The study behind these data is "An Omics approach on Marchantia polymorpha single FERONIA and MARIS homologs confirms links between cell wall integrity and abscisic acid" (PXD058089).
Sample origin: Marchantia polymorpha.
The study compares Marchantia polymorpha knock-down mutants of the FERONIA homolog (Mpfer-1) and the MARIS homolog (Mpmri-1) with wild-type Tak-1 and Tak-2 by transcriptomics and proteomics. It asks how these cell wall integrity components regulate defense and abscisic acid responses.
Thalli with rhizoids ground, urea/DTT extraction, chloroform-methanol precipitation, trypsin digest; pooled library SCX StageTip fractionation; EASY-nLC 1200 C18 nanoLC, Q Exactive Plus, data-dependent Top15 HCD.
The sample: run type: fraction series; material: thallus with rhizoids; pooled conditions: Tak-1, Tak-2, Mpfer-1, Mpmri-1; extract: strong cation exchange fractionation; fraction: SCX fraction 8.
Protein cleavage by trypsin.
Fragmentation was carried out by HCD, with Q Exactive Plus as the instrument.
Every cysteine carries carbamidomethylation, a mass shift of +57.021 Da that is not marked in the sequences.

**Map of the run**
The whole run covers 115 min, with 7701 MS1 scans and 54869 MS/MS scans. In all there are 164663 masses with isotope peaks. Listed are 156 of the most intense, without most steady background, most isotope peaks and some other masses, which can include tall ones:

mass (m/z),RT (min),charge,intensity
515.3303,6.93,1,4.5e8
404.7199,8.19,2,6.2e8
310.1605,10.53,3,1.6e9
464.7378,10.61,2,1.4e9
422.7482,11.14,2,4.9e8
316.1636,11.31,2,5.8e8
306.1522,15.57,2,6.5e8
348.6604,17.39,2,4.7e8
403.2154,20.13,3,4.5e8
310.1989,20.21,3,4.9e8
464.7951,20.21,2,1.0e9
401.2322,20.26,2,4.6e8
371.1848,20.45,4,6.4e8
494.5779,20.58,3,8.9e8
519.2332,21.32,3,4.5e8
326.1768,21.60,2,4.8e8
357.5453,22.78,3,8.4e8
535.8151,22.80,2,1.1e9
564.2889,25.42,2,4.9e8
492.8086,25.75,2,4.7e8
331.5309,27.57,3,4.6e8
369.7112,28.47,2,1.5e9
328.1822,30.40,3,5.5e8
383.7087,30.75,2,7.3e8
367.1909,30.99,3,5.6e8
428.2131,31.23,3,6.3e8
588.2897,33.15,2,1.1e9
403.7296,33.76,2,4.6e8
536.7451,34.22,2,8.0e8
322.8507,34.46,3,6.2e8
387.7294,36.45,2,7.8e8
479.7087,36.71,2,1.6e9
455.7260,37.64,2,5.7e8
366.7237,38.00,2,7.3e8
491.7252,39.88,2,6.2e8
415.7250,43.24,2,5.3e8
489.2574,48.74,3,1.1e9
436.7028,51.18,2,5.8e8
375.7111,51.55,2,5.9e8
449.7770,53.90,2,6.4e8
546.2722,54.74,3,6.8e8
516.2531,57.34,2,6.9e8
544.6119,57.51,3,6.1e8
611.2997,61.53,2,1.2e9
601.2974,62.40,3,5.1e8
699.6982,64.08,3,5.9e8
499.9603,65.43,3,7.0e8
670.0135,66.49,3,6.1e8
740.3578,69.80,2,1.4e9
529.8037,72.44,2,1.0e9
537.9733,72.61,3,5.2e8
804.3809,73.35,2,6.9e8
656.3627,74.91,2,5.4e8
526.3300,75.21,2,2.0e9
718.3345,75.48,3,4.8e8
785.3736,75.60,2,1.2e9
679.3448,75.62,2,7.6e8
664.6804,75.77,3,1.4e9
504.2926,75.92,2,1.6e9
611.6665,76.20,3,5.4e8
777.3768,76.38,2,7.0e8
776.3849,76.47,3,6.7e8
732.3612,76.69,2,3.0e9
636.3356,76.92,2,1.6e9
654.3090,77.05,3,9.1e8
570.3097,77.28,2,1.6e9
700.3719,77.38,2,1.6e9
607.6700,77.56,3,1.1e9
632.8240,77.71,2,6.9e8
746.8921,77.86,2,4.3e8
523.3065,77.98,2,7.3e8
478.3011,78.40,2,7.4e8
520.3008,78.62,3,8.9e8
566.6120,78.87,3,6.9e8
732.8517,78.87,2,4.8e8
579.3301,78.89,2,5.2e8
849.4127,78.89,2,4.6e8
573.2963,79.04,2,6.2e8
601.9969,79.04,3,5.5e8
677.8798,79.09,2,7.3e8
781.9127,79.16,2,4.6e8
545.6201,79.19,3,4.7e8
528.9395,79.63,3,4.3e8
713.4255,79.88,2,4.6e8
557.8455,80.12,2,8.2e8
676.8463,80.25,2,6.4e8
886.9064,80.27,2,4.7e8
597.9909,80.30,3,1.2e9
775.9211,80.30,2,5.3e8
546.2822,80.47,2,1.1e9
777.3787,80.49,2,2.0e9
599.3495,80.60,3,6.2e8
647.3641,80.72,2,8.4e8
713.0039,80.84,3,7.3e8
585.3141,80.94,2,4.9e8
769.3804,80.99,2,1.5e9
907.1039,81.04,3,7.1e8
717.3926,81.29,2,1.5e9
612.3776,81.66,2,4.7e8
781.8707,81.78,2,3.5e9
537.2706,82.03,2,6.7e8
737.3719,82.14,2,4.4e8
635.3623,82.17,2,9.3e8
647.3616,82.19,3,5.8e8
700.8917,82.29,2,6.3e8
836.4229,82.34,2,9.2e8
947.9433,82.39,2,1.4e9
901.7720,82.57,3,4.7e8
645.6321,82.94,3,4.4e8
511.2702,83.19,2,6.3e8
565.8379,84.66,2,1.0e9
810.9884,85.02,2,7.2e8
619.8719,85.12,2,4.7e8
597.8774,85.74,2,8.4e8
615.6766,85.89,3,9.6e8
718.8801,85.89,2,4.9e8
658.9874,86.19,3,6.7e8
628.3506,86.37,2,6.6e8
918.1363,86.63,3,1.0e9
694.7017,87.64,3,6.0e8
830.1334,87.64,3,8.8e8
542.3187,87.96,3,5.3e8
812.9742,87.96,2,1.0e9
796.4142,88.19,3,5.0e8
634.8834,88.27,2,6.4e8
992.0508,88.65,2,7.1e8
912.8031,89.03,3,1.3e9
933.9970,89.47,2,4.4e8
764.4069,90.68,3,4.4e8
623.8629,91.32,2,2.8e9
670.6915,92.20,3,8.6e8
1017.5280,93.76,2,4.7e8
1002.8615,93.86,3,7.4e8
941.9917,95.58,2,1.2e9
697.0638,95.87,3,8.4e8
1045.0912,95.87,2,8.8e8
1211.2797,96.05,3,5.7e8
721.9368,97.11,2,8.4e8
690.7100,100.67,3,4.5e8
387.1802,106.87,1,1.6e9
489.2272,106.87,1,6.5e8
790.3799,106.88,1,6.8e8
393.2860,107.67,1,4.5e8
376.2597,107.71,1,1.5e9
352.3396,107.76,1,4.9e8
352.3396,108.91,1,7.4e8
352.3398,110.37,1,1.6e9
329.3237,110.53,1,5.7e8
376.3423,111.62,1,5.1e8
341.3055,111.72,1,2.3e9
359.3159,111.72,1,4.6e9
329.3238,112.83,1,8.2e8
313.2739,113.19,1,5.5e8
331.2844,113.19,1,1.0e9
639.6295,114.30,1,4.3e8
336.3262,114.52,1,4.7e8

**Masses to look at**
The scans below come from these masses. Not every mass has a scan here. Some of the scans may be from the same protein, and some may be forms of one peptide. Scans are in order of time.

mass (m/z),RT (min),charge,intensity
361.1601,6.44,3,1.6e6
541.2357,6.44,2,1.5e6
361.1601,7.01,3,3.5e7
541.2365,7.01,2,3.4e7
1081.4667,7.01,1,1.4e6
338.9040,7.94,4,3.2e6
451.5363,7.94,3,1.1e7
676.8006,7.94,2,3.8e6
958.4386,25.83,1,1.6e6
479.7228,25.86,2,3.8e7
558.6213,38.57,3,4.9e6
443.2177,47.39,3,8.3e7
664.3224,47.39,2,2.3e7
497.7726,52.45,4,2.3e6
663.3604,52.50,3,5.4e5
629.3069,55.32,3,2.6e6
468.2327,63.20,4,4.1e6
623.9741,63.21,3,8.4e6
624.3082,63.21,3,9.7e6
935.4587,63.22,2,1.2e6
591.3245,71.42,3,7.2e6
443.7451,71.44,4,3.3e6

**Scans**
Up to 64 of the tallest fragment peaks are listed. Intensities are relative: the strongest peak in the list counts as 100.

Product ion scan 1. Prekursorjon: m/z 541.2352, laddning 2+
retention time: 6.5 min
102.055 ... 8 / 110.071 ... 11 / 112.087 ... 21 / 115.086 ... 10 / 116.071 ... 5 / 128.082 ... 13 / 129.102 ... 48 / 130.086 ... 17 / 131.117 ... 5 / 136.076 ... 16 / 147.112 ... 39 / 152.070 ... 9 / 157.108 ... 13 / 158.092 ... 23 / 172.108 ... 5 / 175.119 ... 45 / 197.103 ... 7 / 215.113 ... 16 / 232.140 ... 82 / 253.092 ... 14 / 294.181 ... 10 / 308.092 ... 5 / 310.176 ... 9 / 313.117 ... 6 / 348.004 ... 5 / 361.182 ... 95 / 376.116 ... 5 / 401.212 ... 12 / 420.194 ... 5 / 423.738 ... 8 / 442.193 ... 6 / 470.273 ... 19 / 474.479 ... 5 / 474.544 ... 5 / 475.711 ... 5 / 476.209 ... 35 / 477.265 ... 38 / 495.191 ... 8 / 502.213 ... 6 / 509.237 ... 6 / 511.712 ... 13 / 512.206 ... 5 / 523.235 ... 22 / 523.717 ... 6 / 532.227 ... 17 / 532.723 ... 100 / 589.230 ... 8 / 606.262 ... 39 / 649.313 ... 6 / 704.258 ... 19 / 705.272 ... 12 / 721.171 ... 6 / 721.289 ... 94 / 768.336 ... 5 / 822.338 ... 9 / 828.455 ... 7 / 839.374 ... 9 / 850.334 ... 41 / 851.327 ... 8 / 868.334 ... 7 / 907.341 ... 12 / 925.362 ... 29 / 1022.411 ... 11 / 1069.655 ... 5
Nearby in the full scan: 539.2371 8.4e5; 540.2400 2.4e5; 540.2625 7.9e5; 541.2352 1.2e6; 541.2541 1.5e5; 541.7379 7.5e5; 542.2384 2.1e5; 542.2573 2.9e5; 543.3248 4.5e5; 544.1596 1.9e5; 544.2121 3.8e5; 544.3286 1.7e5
Top candidate: RGYGGDDEGR, near certain
From: Hyaluronan/mRNA-binding protein domain-containing protein (Mp_4g04410, A0AAF6B6A8)
Peak identities: y1 at 175.119 | y2 at 232.140 | y3 at 361.182 | y4 at 476.209 | y7 at 705.272 | y8 at 868.334 | y9 at 925.362 | b6 at 606.262 | b7 at 721.289 | b8 at 850.334 | y1-H2O at 157.108 | y1-NH3 at 158.092 | y2-NH3 at 215.113 | b2-NH3 at 197.103 | b6-NH3 at 589.230 | b7-NH3 at 704.258 | a8 at 822.338 | p-H2O++ at 532.227 | p-NH3++ at 532.723 | imm. E at 102.055 | imm. R-NH3 at 112.087 | imm. Y at 136.076

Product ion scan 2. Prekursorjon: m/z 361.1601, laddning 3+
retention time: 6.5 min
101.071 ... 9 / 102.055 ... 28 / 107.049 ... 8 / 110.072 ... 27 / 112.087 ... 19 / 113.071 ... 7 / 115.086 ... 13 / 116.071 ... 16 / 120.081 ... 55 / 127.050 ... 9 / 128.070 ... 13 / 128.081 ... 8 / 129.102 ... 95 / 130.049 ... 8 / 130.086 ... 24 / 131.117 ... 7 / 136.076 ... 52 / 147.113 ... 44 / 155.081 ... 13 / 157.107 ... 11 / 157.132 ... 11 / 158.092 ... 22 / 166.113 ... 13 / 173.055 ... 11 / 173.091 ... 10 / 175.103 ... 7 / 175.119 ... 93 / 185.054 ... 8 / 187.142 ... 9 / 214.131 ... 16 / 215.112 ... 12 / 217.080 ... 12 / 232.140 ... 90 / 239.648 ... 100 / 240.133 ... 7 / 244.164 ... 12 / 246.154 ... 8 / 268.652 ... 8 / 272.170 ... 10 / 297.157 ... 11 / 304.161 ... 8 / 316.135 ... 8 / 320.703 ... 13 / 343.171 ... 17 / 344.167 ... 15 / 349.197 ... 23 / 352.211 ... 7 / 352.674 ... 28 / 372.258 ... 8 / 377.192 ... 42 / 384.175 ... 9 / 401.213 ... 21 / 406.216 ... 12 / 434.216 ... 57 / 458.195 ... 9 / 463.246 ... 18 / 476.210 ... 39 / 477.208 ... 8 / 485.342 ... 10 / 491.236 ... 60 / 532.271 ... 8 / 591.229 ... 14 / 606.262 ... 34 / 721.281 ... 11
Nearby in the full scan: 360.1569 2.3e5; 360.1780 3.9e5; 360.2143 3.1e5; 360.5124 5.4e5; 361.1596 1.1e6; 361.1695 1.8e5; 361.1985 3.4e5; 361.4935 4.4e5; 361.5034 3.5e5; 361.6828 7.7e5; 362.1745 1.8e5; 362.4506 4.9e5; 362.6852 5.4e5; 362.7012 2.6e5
Same neutral mass as scan 1, in a different charge state and at about the same time. The peaks in common include scan 1's b6, y1, y2 and y4.
Top candidate: RGYGGDDEGR, near certain
From: Hyaluronan/mRNA-binding protein domain-containing protein (Mp_4g04410, A0AAF6B6A8)
Peak identities: y1 at 175.119 | y2 at 232.140 | y4 at 476.210 | b2 at 214.131 | b3 at 377.192 | b4 at 434.216 | b5 at 491.236 | b6 at 606.262 | y1-H2O at 157.107 | y1-NH3 at 158.092 | y2-NH3 at 215.112 | y3-H2O at 343.171 | y4-H2O at 458.195 | a3 at 349.197 | a4 at 406.216 | int GD at 173.055 | imm. E at 102.055 | imm. R-NH3 at 112.087 | imm. Y at 136.076

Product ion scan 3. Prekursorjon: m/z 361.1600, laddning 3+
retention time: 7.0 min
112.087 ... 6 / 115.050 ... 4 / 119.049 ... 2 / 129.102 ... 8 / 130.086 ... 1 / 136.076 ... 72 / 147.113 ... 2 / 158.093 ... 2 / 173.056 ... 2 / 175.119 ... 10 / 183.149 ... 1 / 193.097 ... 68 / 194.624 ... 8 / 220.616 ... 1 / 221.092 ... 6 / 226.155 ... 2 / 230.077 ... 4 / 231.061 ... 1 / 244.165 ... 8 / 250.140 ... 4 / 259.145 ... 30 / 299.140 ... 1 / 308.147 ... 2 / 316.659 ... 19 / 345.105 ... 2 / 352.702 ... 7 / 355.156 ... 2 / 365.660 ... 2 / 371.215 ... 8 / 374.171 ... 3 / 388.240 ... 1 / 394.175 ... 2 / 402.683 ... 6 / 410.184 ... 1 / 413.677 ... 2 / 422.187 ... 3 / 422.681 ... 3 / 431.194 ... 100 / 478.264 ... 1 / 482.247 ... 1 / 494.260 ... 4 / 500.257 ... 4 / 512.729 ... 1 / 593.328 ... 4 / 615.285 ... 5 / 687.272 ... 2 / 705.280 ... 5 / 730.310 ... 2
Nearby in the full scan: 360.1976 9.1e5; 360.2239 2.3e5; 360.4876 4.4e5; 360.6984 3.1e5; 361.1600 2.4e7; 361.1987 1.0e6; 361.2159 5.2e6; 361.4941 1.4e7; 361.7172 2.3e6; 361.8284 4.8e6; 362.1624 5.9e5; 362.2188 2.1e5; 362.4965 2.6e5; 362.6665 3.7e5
Top candidate: GYGGDDEGRR, near certain
From: Hyaluronan/mRNA-binding protein domain-containing protein (Mp_4g04410, A0AAF6B6A8)
Peak identities: y1 at 175.119 | y3 at 388.240 | y3++ at 194.624 | y4++ at 259.145 | y5++ at 316.659 | y6++ at 374.171 | y7++ at 402.683 | y8++ at 431.194 | y9++ at 512.729 | b2 at 221.092 | y1-NH3 at 158.093 | y3-NH3 at 371.215 | y4-NH3 at 500.257 | y4-H2O++ at 250.140 | y5-NH3 at 615.285 | y5-NH3++ at 308.147 | y6-NH3 at 730.310 | y6-NH3++ at 365.660 | y8-H2O++ at 422.187 | y8-NH3++ at 422.681 | a2 at 193.097 | p-H2O+++ at 355.156 | int GG at 115.050 | int GD at 173.056 | int GGD at 230.077 | int DD at 231.061 | int GGDD at 345.105 | imm. R-NH3 at 112.087 | imm. Y at 136.076

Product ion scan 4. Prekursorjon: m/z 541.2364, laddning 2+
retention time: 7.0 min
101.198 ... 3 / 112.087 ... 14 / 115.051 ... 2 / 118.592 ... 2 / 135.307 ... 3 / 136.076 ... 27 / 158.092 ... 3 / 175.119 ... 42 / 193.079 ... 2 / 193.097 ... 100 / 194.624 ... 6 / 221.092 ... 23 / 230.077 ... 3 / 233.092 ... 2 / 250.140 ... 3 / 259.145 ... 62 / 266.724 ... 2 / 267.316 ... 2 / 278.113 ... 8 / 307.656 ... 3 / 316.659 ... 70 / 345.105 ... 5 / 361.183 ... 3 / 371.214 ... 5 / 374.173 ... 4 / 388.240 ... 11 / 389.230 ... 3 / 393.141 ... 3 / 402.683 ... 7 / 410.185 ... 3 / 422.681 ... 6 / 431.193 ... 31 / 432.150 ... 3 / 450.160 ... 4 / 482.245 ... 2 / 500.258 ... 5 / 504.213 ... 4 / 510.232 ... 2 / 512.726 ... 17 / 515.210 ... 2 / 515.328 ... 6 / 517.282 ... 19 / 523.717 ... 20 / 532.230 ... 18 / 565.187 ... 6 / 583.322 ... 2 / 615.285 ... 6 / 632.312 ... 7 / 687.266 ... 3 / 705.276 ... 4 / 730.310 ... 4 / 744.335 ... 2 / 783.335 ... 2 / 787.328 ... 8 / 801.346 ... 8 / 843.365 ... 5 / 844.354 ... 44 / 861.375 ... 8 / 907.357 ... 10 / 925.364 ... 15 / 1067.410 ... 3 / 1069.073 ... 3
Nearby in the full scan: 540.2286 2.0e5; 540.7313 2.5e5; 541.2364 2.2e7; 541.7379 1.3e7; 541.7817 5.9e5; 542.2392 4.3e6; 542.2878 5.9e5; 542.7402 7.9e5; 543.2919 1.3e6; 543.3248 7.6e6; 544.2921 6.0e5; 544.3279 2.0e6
Same neutral mass as scan 3, at another charge and at about the same time. Shared peaks include scan 3's b2, y1, y3, y5++, y6++, y7++, y8++ and y9++.
Top candidate: GYGGDDEGRR, near certain
From: Hyaluronan/mRNA-binding protein domain-containing protein (Mp_4g04410, A0AAF6B6A8)
Peak identities: y1 at 175.119 | y3 at 388.240 | y4 at 517.282 | y5 at 632.312 | y5++ at 316.659 | y6++ at 374.173 | y7++ at 402.683 | y8 at 861.375 | y8++ at 431.193 | y9++ at 512.726 | b2 at 221.092 | b3 at 278.113 | b5 at 450.160 | b6 at 565.187 | b9 at 907.357 | y1-NH3 at 158.092 | y3-NH3 at 371.214 | y4-NH3 at 500.258 | y5-NH3 at 615.285 | y5-H2O++ at 307.656 | y6-NH3 at 730.310 | y7-NH3 at 787.328 | y8-H2O at 843.365 | y8-NH3 at 844.354 | y8-NH3++ at 422.681 | y9-NH3++ at 504.213 | b5-H2O at 432.150 | a2 at 193.097 | p-H2O++ at 532.230 | int GG at 115.051 | int GGD at 230.077 | int GGDD at 345.105 | int YGGD at 393.141 | imm. R-NH3 at 112.087 | imm. Y at 136.076

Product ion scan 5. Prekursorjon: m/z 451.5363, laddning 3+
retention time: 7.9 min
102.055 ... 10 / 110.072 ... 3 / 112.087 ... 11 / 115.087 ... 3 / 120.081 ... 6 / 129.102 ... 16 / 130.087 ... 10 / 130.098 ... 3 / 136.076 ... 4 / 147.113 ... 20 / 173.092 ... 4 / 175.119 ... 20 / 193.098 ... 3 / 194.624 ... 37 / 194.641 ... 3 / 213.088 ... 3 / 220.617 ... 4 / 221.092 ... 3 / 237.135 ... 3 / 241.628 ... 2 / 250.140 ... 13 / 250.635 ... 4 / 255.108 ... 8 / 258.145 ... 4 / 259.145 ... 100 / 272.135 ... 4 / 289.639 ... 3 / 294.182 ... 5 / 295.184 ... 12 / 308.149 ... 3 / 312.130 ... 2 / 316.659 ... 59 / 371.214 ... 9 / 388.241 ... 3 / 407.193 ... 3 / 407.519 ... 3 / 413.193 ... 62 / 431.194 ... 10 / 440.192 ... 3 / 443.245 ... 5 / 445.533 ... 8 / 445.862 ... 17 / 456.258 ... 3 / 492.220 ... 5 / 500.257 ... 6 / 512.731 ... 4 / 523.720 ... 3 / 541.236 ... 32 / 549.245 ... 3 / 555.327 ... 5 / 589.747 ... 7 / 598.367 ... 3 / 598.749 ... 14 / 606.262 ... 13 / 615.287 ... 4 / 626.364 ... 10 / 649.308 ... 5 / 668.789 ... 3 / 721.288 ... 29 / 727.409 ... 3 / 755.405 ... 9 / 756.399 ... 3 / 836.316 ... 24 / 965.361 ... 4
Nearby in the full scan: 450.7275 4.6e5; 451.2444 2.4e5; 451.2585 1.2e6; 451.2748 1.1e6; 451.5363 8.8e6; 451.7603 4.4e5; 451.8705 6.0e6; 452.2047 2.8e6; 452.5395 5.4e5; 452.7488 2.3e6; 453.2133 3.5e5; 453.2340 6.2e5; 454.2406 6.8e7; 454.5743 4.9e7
Against scan 4, the neutral mass is about 271.13 Da heavier. Recurring here: scan 4's y1, y3, y5++ and y8++. Shifted by that mass: scan 4's b2 to 492.220 (b4 here), b3 to 549.245 (b5 here), b5 to 721.288 (b7 here), b6 to 836.316 (b8 here).
Top candidate: DRGYGGDDEGRR, near certain
From: Hyaluronan/mRNA-binding protein domain-containing protein (Mp_4g04410, A0AAF6B6A8)
Peak identities: y1 at 175.119 | y3 at 388.241 | y3++ at 194.624 | y4++ at 259.145 | y5++ at 316.659 | y8++ at 431.194 | y10++ at 541.236 | y11+++ at 413.193 | b2 at 272.135 | b4 at 492.220 | b5 at 549.245 | b6 at 606.262 | b7 at 721.288 | b8 at 836.316 | b9 at 965.361 | b11++ at 589.747 | y3-NH3 at 371.214 | y4-NH3 at 500.257 | y4-H2O++ at 250.140 | y4-NH3++ at 250.635 | y5-NH3 at 615.287 | y5-NH3++ at 308.149 | b2-NH3 at 255.108 | b3-NH3 at 312.130 | p-H2O+++ at 445.533 | p-NH3+++ at 445.862 | int GY-CO at 193.098 | int GY at 221.092 | imm. E at 102.055 | imm. R-NH3 at 112.087 | imm. Y at 136.076

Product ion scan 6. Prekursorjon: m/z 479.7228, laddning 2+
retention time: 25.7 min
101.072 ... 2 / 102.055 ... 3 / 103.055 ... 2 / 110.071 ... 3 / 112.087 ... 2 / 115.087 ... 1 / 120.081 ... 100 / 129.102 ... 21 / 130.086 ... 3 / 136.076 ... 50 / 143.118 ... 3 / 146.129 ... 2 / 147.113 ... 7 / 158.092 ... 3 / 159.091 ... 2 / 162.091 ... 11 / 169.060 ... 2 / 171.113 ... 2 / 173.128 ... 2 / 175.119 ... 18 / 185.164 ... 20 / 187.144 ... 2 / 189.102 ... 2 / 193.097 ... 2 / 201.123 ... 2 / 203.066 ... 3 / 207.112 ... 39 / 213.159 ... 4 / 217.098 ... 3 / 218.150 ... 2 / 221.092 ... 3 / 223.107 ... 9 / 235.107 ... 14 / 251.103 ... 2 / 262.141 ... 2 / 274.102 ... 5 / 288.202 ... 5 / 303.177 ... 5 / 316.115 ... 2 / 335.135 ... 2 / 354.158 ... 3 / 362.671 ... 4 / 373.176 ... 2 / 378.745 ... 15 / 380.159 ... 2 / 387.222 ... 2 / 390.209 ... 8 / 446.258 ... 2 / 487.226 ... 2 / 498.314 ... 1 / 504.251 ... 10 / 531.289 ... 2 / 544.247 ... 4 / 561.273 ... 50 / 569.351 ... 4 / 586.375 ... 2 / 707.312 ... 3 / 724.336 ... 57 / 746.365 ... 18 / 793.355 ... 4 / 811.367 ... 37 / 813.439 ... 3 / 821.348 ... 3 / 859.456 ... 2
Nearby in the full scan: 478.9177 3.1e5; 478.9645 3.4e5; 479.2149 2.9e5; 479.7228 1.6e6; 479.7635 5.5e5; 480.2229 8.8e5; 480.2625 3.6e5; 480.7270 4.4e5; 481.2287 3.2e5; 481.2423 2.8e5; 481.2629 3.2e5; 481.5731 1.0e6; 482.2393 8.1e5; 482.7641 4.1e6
Top candidate: FSYGNSGAR, near certain
From: Hyaluronan/mRNA-binding protein domain-containing protein (Mp_4g04410, A0AAF6B6A8)
Peak identities: y1 at 175.119 | y3 at 303.177 | y4 at 390.209 | y5 at 504.251 | y6 at 561.273 | y7 at 724.336 | y7++ at 362.671 | y8 at 811.367 | b2 at 235.107 | y1-NH3 at 158.092 | y5-NH3 at 487.226 | y6-NH3 at 544.247 | y7-NH3 at 707.312 | y7-NH3++ at 354.158 | y8-H2O at 793.355 | b2-H2O at 217.098 | b3-H2O at 380.159 | a2 at 207.112 | int YG-CO at 193.097 | int YG at 221.092 | int SY-CO at 223.107 | int SY at 251.103 | int YGN at 335.135 | imm. R-NH3 at 112.087 | imm. F at 120.081 | imm. Y at 136.076

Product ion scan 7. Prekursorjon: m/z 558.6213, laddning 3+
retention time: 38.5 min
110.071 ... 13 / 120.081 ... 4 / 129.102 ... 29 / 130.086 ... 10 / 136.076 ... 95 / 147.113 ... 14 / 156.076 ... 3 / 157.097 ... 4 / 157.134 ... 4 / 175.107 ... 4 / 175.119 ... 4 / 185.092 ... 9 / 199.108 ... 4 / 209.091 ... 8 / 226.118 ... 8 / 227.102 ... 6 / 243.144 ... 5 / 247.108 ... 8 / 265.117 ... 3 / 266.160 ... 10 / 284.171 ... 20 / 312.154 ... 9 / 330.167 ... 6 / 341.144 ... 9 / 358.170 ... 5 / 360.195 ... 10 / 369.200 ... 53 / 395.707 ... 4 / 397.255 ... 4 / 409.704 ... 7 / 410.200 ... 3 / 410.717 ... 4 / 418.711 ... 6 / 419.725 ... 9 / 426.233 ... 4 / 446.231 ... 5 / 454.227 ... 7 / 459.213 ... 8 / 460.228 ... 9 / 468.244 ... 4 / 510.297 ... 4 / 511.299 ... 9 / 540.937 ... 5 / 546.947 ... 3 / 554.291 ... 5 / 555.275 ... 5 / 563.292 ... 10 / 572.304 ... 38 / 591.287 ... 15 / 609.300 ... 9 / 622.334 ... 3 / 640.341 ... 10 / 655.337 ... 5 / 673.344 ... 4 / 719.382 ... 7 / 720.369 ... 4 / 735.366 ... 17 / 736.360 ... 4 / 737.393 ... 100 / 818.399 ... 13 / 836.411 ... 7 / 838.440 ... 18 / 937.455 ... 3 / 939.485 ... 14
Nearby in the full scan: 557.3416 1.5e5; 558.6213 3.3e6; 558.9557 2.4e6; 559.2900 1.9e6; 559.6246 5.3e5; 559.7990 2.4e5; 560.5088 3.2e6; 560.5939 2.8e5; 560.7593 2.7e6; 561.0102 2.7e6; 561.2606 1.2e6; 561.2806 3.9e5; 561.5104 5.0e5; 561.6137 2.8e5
Top candidate: NKDTLYTTPENLHK, near certain
From: Uncharacterized protein (AXG93_2015s1130, A0A176W5A5)
Peak identities: y1 at 147.113 | y2 at 284.171 | y3 at 397.255 | y4 at 511.299 | y5 at 640.341 | y6 at 737.393 | y6++ at 369.200 | y7 at 838.440 | y7++ at 419.725 | y8 at 939.485 | b2 at 243.144 | b3 at 358.170 | b4 at 459.213 | b5 at 572.304 | b6 at 735.366 | b7 at 836.411 | b7++ at 418.711 | b8 at 937.455 | y1-H2O at 129.102 | y1-NH3 at 130.086 | y2-H2O at 266.160 | y5-H2O at 622.334 | y6-H2O at 719.382 | y6-NH3 at 720.369 | y6-H2O++ at 360.195 | y7-H2O++ at 410.717 | b2-NH3 at 226.118 | b3-NH3 at 341.144 | b5-H2O at 554.291 | b5-NH3 at 555.275 | b7-H2O at 818.399 | b7-H2O++ at 409.704 | b7-NH3++ at 410.200 | b8-H2O++ at 460.228 | int TP at 199.108 | int PE-H2O at 209.091 | int PE at 227.102 | int YT-H2O at 247.108 | int YT at 265.117 | int DTL-H2O at 312.154 | int DTL at 330.167 | int PENL at 454.227 | int PENLH at 591.287 | imm. H at 110.071 | imm. Y at 136.076

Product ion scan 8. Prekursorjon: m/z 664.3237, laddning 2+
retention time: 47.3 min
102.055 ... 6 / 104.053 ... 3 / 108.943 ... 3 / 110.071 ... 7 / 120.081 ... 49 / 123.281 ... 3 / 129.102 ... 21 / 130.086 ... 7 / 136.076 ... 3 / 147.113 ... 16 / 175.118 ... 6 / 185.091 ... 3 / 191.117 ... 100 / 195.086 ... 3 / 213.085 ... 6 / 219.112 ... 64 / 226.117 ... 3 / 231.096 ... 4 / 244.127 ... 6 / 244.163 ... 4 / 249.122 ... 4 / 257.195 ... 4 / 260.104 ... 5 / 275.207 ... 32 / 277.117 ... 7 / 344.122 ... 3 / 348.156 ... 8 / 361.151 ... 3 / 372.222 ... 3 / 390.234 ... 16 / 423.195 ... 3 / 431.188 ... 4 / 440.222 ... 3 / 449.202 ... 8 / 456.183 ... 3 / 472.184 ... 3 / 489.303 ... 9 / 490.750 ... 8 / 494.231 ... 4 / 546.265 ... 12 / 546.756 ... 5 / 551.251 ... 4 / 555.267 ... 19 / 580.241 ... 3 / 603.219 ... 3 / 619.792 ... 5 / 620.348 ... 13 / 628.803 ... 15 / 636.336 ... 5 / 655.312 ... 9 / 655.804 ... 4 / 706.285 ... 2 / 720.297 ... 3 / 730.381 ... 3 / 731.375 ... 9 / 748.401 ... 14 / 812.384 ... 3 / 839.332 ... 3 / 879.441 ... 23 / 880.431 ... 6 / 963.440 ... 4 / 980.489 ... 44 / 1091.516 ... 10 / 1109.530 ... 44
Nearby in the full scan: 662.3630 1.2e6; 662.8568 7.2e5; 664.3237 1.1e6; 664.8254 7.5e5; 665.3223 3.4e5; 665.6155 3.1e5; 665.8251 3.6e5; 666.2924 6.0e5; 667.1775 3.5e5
Top candidate: AFETMQMVDKK, near certain
From: Hyaluronan/mRNA-binding protein domain-containing protein (Mp_4g04410, A0AAF6B6A8)
Peak identities: y1 at 147.113 | y2 at 275.207 | y3 at 390.234 | y4 at 489.303 | y5 at 620.348 | y6 at 748.401 | y7 at 879.441 | y7++ at 440.222 | y8 at 980.489 | y8++ at 490.750 | y9 at 1109.530 | y9++ at 555.267 | y10++ at 628.803 | b2 at 219.112 | b3 at 348.156 | b4 at 449.202 | b5 at 580.241 | y1-H2O at 129.102 | y1-NH3 at 130.086 | y2-H2O at 257.195 | y3-H2O at 372.222 | y6-NH3 at 731.375 | y9-H2O at 1091.516 | y9-H2O++ at 546.265 | y9-NH3++ at 546.756 | y10-H2O++ at 619.792 | b4-H2O at 431.188 | a2 at 191.117 | p-H2O++ at 655.312 | p-NH3++ at 655.804 | int ET-H2O at 213.085 | int ET at 231.096 | int DK at 244.127 | int FE-CO at 249.122 | int MQ at 260.104 | int FE at 277.117 | int TMQ at 361.151 | imm. E at 102.055 | imm. M at 104.053 | imm. F at 120.081

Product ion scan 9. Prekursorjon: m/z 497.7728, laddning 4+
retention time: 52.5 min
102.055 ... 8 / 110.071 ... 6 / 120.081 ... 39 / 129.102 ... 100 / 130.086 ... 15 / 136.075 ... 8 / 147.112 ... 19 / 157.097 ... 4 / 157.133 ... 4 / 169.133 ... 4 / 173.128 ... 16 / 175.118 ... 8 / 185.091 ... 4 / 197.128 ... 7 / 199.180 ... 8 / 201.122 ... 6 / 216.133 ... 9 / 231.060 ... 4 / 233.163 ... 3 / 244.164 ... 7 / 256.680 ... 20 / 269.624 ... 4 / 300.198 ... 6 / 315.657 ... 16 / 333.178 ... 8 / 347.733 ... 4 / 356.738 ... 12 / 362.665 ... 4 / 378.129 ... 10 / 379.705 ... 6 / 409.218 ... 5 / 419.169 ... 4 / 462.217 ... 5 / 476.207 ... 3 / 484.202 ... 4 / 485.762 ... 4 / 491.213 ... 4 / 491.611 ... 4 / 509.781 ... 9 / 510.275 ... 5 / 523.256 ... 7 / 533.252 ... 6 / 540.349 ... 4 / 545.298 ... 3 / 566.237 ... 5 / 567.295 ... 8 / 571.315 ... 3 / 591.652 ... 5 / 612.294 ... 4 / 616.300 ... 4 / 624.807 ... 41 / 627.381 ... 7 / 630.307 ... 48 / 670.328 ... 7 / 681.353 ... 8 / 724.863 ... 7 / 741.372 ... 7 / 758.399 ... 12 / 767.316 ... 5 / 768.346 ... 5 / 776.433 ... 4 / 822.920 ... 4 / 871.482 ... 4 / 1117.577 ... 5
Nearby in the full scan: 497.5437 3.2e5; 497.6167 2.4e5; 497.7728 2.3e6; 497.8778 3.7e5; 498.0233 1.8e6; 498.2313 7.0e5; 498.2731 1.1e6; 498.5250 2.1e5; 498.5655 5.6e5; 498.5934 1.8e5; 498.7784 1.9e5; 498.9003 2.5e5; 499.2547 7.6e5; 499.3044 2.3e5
Top candidate: SKKPVSIN(+0.98)DFLKPAEGEK, near certain
From: Hyaluronan/mRNA-binding protein domain-containing protein (Mp_4g04410, A0AAF6B6A8)
Peak identities: y1 at 147.112 | y3 at 333.178 | y4 at 462.217 | y5 at 533.252 | y6 at 630.307 | y6++ at 315.657 | y7 at 758.399 | y7++ at 379.705 | y8 at 871.482 | y9++ at 509.781 | y10++ at 567.295 | y11++ at 624.807 | y12++ at 681.353 | y13++ at 724.863 | y15++ at 822.920 | y16+++ at 591.652 | b2 at 216.133 | b5 at 540.349 | b6 at 627.381 | b9++ at 485.762 | b10 at 1117.577 | y1-H2O at 129.102 | y1-NH3 at 130.086 | y6-H2O at 612.294 | y7-NH3 at 741.372 | y11-NH3++ at 616.300 | int PV-CO at 169.133 | int SI-CO at 173.128 | int PV at 197.128 | int SI at 201.122 | int N(+0.98)D at 231.060 | int N(+0.98)DF at 378.129 | int PAEGE at 484.202 | int IN(+0.98)DF at 491.213 | imm. E at 102.055 | imm. F at 120.081

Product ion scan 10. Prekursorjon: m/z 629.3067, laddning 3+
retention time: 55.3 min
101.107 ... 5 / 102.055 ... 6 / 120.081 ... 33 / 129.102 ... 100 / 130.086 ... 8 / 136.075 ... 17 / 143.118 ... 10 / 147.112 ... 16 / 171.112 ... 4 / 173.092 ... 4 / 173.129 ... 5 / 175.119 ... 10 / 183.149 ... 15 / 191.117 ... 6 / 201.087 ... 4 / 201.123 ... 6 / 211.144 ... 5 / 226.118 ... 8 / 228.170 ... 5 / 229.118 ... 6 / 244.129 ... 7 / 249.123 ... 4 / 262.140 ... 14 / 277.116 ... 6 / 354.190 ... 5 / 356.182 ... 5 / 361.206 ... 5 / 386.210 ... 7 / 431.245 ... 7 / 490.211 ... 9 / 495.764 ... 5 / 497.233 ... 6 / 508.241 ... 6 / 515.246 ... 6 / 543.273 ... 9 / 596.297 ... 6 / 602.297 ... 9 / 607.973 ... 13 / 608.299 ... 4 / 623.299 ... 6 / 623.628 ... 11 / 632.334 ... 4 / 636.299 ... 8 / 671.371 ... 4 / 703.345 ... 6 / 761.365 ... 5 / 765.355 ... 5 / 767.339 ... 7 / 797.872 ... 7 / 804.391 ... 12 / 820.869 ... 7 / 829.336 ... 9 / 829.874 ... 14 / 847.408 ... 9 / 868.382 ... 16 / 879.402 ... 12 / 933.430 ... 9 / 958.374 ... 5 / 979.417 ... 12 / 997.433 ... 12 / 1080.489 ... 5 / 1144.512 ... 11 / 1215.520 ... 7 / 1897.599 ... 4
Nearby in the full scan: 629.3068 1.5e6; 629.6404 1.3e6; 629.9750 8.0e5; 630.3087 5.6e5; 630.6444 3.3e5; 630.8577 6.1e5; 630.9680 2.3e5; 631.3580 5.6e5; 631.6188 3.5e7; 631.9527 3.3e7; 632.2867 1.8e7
Top candidate: KVEADKAFETMQM(+15.99)VDK, near certain
From: Hyaluronan/mRNA-binding protein domain-containing protein (Mp_4g04410, A0AAF6B6A8)
Peak identities: y1 at 147.112 | y2 at 262.140 | y3 at 361.206 | y4 at 508.241 | y5 at 636.299 | y6 at 767.339 | y7 at 868.382 | y8 at 997.433 | y9 at 1144.512 | y10 at 1215.520 | y13++ at 765.355 | y14++ at 829.874 | y15++ at 879.402 | b2 at 228.170 | b5 at 543.273 | b6 at 671.371 | y1-H2O at 129.102 | y1-NH3 at 130.086 | y2-H2O at 244.129 | y6-CH4SO at 703.345 | y7-CH4SO at 804.391 | y8-CH4SO at 933.430 | y8-H2O at 979.417 | y8-H2O++ at 490.211 | y14-CH4SO++ at 797.872 | y14-H2O++ at 820.869 | y15-CH4SO++ at 847.408 | b2-NH3 at 211.144 | a1 at 101.107 | p-CH4SO+++ at 607.973 | p-H2O+++ at 623.299 | p-NH3+++ at 623.628 | int EA-CO at 173.092 | int EA at 201.087 | int VE-CO at 201.123 | int VE at 229.118 | int FE-CO at 249.123 | int FE at 277.116 | imm. E at 102.055 | imm. F at 120.081

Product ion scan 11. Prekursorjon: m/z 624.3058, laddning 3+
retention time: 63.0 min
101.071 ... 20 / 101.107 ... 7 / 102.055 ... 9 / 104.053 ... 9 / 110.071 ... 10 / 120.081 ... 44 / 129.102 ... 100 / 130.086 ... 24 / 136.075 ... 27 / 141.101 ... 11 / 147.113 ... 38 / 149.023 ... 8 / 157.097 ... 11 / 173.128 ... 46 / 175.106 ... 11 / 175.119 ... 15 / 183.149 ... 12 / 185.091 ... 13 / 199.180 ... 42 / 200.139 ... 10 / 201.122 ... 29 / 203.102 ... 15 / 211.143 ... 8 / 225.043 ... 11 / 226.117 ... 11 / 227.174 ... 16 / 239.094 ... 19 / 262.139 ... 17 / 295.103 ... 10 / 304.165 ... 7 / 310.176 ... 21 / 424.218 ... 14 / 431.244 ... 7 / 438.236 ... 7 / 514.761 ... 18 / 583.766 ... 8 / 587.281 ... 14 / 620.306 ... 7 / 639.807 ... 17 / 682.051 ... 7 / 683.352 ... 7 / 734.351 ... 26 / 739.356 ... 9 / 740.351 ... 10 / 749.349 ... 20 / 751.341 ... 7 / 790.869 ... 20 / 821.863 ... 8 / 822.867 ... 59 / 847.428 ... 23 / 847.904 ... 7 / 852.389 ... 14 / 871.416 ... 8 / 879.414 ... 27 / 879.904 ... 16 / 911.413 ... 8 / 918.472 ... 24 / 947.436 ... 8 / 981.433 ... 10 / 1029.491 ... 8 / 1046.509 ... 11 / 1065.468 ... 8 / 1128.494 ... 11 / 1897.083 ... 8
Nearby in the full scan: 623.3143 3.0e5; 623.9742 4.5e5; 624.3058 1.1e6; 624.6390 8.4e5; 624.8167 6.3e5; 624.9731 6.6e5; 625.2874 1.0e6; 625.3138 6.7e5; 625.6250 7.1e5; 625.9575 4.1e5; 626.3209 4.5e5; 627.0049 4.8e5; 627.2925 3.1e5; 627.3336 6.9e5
Top candidate: KVEADKAFETMQMVDK selected as M+1, near certain
From: Hyaluronan/mRNA-binding protein domain-containing protein (Mp_4g04410, A0AAF6B6A8)
Peak identities: y1 at 147.113 | y2 at 262.139 | y5 at 620.306 | y6 at 751.341 | y7 at 852.389 | y8 at 981.433 | y9 at 1128.494 | y14++ at 821.863 | y15++ at 871.416 | y1-H2O at 129.102 | y1-NH3 at 130.086 | b2-NH3 at 211.143 | a1 at 101.107 | imm. Q at 101.071 | imm. E at 102.055 | imm. M at 104.053 | imm. F at 120.081

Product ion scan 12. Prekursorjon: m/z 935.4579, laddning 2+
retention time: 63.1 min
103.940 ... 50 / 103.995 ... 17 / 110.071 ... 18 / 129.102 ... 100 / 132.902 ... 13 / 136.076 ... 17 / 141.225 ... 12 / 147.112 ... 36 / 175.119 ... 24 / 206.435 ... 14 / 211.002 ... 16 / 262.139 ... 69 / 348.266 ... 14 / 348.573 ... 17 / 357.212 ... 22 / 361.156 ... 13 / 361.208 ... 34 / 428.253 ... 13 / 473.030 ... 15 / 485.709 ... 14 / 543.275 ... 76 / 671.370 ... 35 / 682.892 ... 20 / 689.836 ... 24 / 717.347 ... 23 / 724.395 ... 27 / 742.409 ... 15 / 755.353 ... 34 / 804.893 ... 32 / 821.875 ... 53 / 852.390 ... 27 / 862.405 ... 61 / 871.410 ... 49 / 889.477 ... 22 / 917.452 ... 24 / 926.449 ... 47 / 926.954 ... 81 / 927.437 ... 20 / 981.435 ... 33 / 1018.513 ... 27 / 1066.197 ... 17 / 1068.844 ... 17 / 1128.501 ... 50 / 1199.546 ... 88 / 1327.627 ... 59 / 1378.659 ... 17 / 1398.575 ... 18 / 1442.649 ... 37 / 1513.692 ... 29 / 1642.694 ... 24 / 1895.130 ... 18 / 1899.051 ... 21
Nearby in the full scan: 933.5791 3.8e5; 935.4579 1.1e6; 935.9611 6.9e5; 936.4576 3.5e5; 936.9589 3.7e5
Against scan 10, the neutral mass is about 16.00 Da lighter. Shared peaks include that scan's b5, b6, y1, y2 and y3. Shifted by that mass, divided by the ion's charge: scan 10's y7 to 852.390, y8 to 981.435, y9 to 1128.501, y10 to 1199.546, y14++ to 821.875.
Top candidate: KVEADKAFETMQMVDK, near certain
From: Hyaluronan/mRNA-binding protein domain-containing protein (Mp_4g04410, A0AAF6B6A8)
Peak identities: y1 at 147.112 | y2 at 262.139 | y3 at 361.208 | y7 at 852.390 | y8 at 981.435 | y9 at 1128.501 | y10 at 1199.546 | y11 at 1327.627 | y12 at 1442.649 | y13 at 1513.692 | y14++ at 821.875 | y15++ at 871.410 | b3 at 357.212 | b4 at 428.253 | b5 at 543.275 | b6 at 671.370 | b7 at 742.409 | b8 at 889.477 | b9 at 1018.513 | b12 at 1378.659 | b12++ at 689.836 | b13++ at 755.353 | b14++ at 804.893 | b15++ at 862.405 | y1-H2O at 129.102 | b7-H2O at 724.395 | p-H2O++ at 926.449 | p-NH3++ at 926.954 | int TMQ at 361.156

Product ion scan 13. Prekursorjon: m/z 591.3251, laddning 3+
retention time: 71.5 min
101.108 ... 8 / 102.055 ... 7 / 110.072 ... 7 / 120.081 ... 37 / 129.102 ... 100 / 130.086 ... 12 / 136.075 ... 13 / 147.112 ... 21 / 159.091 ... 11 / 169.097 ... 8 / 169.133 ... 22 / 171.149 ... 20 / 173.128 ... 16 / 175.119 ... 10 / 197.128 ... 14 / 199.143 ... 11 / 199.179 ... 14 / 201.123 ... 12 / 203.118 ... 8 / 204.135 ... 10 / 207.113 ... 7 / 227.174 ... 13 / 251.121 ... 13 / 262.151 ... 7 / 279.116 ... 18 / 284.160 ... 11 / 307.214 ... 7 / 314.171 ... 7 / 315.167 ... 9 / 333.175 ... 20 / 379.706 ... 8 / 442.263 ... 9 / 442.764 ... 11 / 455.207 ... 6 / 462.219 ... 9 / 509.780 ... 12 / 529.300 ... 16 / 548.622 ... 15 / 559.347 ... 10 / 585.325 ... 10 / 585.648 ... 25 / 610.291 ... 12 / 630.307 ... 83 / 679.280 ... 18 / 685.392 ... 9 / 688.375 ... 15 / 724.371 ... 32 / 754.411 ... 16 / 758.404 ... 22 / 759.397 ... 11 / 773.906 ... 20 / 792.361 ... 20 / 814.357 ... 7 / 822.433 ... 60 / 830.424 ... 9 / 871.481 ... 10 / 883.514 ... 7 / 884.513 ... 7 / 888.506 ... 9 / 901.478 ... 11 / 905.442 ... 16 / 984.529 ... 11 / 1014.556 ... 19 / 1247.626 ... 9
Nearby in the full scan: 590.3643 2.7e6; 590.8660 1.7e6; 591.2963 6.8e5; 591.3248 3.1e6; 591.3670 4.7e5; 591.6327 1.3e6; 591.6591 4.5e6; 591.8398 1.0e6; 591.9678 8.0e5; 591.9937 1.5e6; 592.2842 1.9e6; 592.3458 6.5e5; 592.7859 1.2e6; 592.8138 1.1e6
Relative to scan 9, the neutral mass is about 216.11 Da lighter. Shared peaks include that scan's y1, y3, y4, y6, y7, y7++, y8 and y9++. Moved by the same mass: scan 9's b10 to 901.478 (b8 here).
Top candidate: KPVSINDFLKPAEGEK, near certain
From: Hyaluronan/mRNA-binding protein domain-containing protein (Mp_4g04410, A0AAF6B6A8)
Peak identities: y1 at 147.112 | y3 at 333.175 | y4 at 462.219 | y6 at 630.307 | y7 at 758.404 | y7++ at 379.706 | y8 at 871.481 | y9++ at 509.780 | y11 at 1247.626 | y13++ at 724.371 | y14++ at 773.906 | y15++ at 822.433 | y15+++ at 548.622 | b7 at 754.411 | b8 at 901.478 | b9 at 1014.556 | y1-H2O at 129.102 | y1-NH3 at 130.086 | y3-H2O at 315.167 | b3-H2O at 307.214 | a1 at 101.108 | p-H2O+++ at 585.325 | p-NH3+++ at 585.648 | int PA at 169.097 | int PV-CO at 169.133 | int SI-CO at 173.128 | int PV at 197.128 | int SI at 201.123 | int PVS at 284.160 | imm. E at 102.055 | imm. F at 120.081

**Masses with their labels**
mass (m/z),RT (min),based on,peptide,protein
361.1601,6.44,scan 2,RGYGGDDEGR,Hyaluronan/mRNA-binding protein domain-containing protein (A0AAF6B6A8)
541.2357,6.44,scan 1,RGYGGDDEGR,Hyaluronan/mRNA-binding protein domain-containing protein (A0AAF6B6A8)
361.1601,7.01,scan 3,GYGGDDEGRR,Hyaluronan/mRNA-binding protein domain-containing protein (A0AAF6B6A8)
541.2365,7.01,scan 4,GYGGDDEGRR,Hyaluronan/mRNA-binding protein domain-containing protein (A0AAF6B6A8)
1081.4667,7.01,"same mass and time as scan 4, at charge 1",GYGGDDEGRR,Hyaluronan/mRNA-binding protein domain-containing protein (A0AAF6B6A8)
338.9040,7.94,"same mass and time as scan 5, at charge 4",DRGYGGDDEGRR,Hyaluronan/mRNA-binding protein domain-containing protein (A0AAF6B6A8)
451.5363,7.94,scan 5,DRGYGGDDEGRR,Hyaluronan/mRNA-binding protein domain-containing protein (A0AAF6B6A8)
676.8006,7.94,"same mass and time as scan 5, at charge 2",DRGYGGDDEGRR,Hyaluronan/mRNA-binding protein domain-containing protein (A0AAF6B6A8)
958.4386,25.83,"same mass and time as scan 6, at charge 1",FSYGNSGAR,Hyaluronan/mRNA-binding protein domain-containing protein (A0AAF6B6A8)
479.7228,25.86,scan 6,FSYGNSGAR,Hyaluronan/mRNA-binding protein domain-containing protein (A0AAF6B6A8)
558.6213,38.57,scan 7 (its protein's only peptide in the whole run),NKDTLYTTPENLHK,Uncharacterized protein (A0A176W5A5) (rests on one peptide)
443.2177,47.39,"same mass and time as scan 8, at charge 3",AFETMQMVDKK,Hyaluronan/mRNA-binding protein domain-containing protein (A0AAF6B6A8)
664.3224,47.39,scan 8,AFETMQMVDKK,Hyaluronan/mRNA-binding protein domain-containing protein (A0AAF6B6A8)
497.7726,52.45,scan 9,SKKPVSIN(+0.98)DFLKPAEGEK,Hyaluronan/mRNA-binding protein domain-containing protein (A0AAF6B6A8)
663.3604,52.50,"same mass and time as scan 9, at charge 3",SKKPVSIN(+0.98)DFLKPAEGEK,Hyaluronan/mRNA-binding protein domain-containing protein (A0AAF6B6A8)
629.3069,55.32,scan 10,KVEADKAFETMQM(+15.99)VDK,Hyaluronan/mRNA-binding protein domain-containing protein (A0AAF6B6A8)
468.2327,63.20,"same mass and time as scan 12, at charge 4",KVEADKAFETMQMVDK,Hyaluronan/mRNA-binding protein domain-containing protein (A0AAF6B6A8)
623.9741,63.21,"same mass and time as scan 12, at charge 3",KVEADKAFETMQMVDK,Hyaluronan/mRNA-binding protein domain-containing protein (A0AAF6B6A8)
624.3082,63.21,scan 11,KVEADKAFETMQMVDK selected as M+1,Hyaluronan/mRNA-binding protein domain-containing protein (A0AAF6B6A8)
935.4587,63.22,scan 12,KVEADKAFETMQMVDK,Hyaluronan/mRNA-binding protein domain-containing protein (A0AAF6B6A8)
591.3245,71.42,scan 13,KPVSINDFLKPAEGEK,Hyaluronan/mRNA-binding protein domain-containing protein (A0AAF6B6A8)
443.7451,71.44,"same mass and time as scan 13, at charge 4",KPVSINDFLKPAEGEK,Hyaluronan/mRNA-binding protein domain-containing protein (A0AAF6B6A8)

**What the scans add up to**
- Scans 1, 2, 3, 4, 5, 6, 8, 9, 10, 11, 12 and 13: 8 peptides of Hyaluronan/mRNA-binding protein domain-containing protein (Mp_4g04410, A0AAF6B6A8). These scans cover residues 177-188, 298-314 and 344-370 of its 419 residues.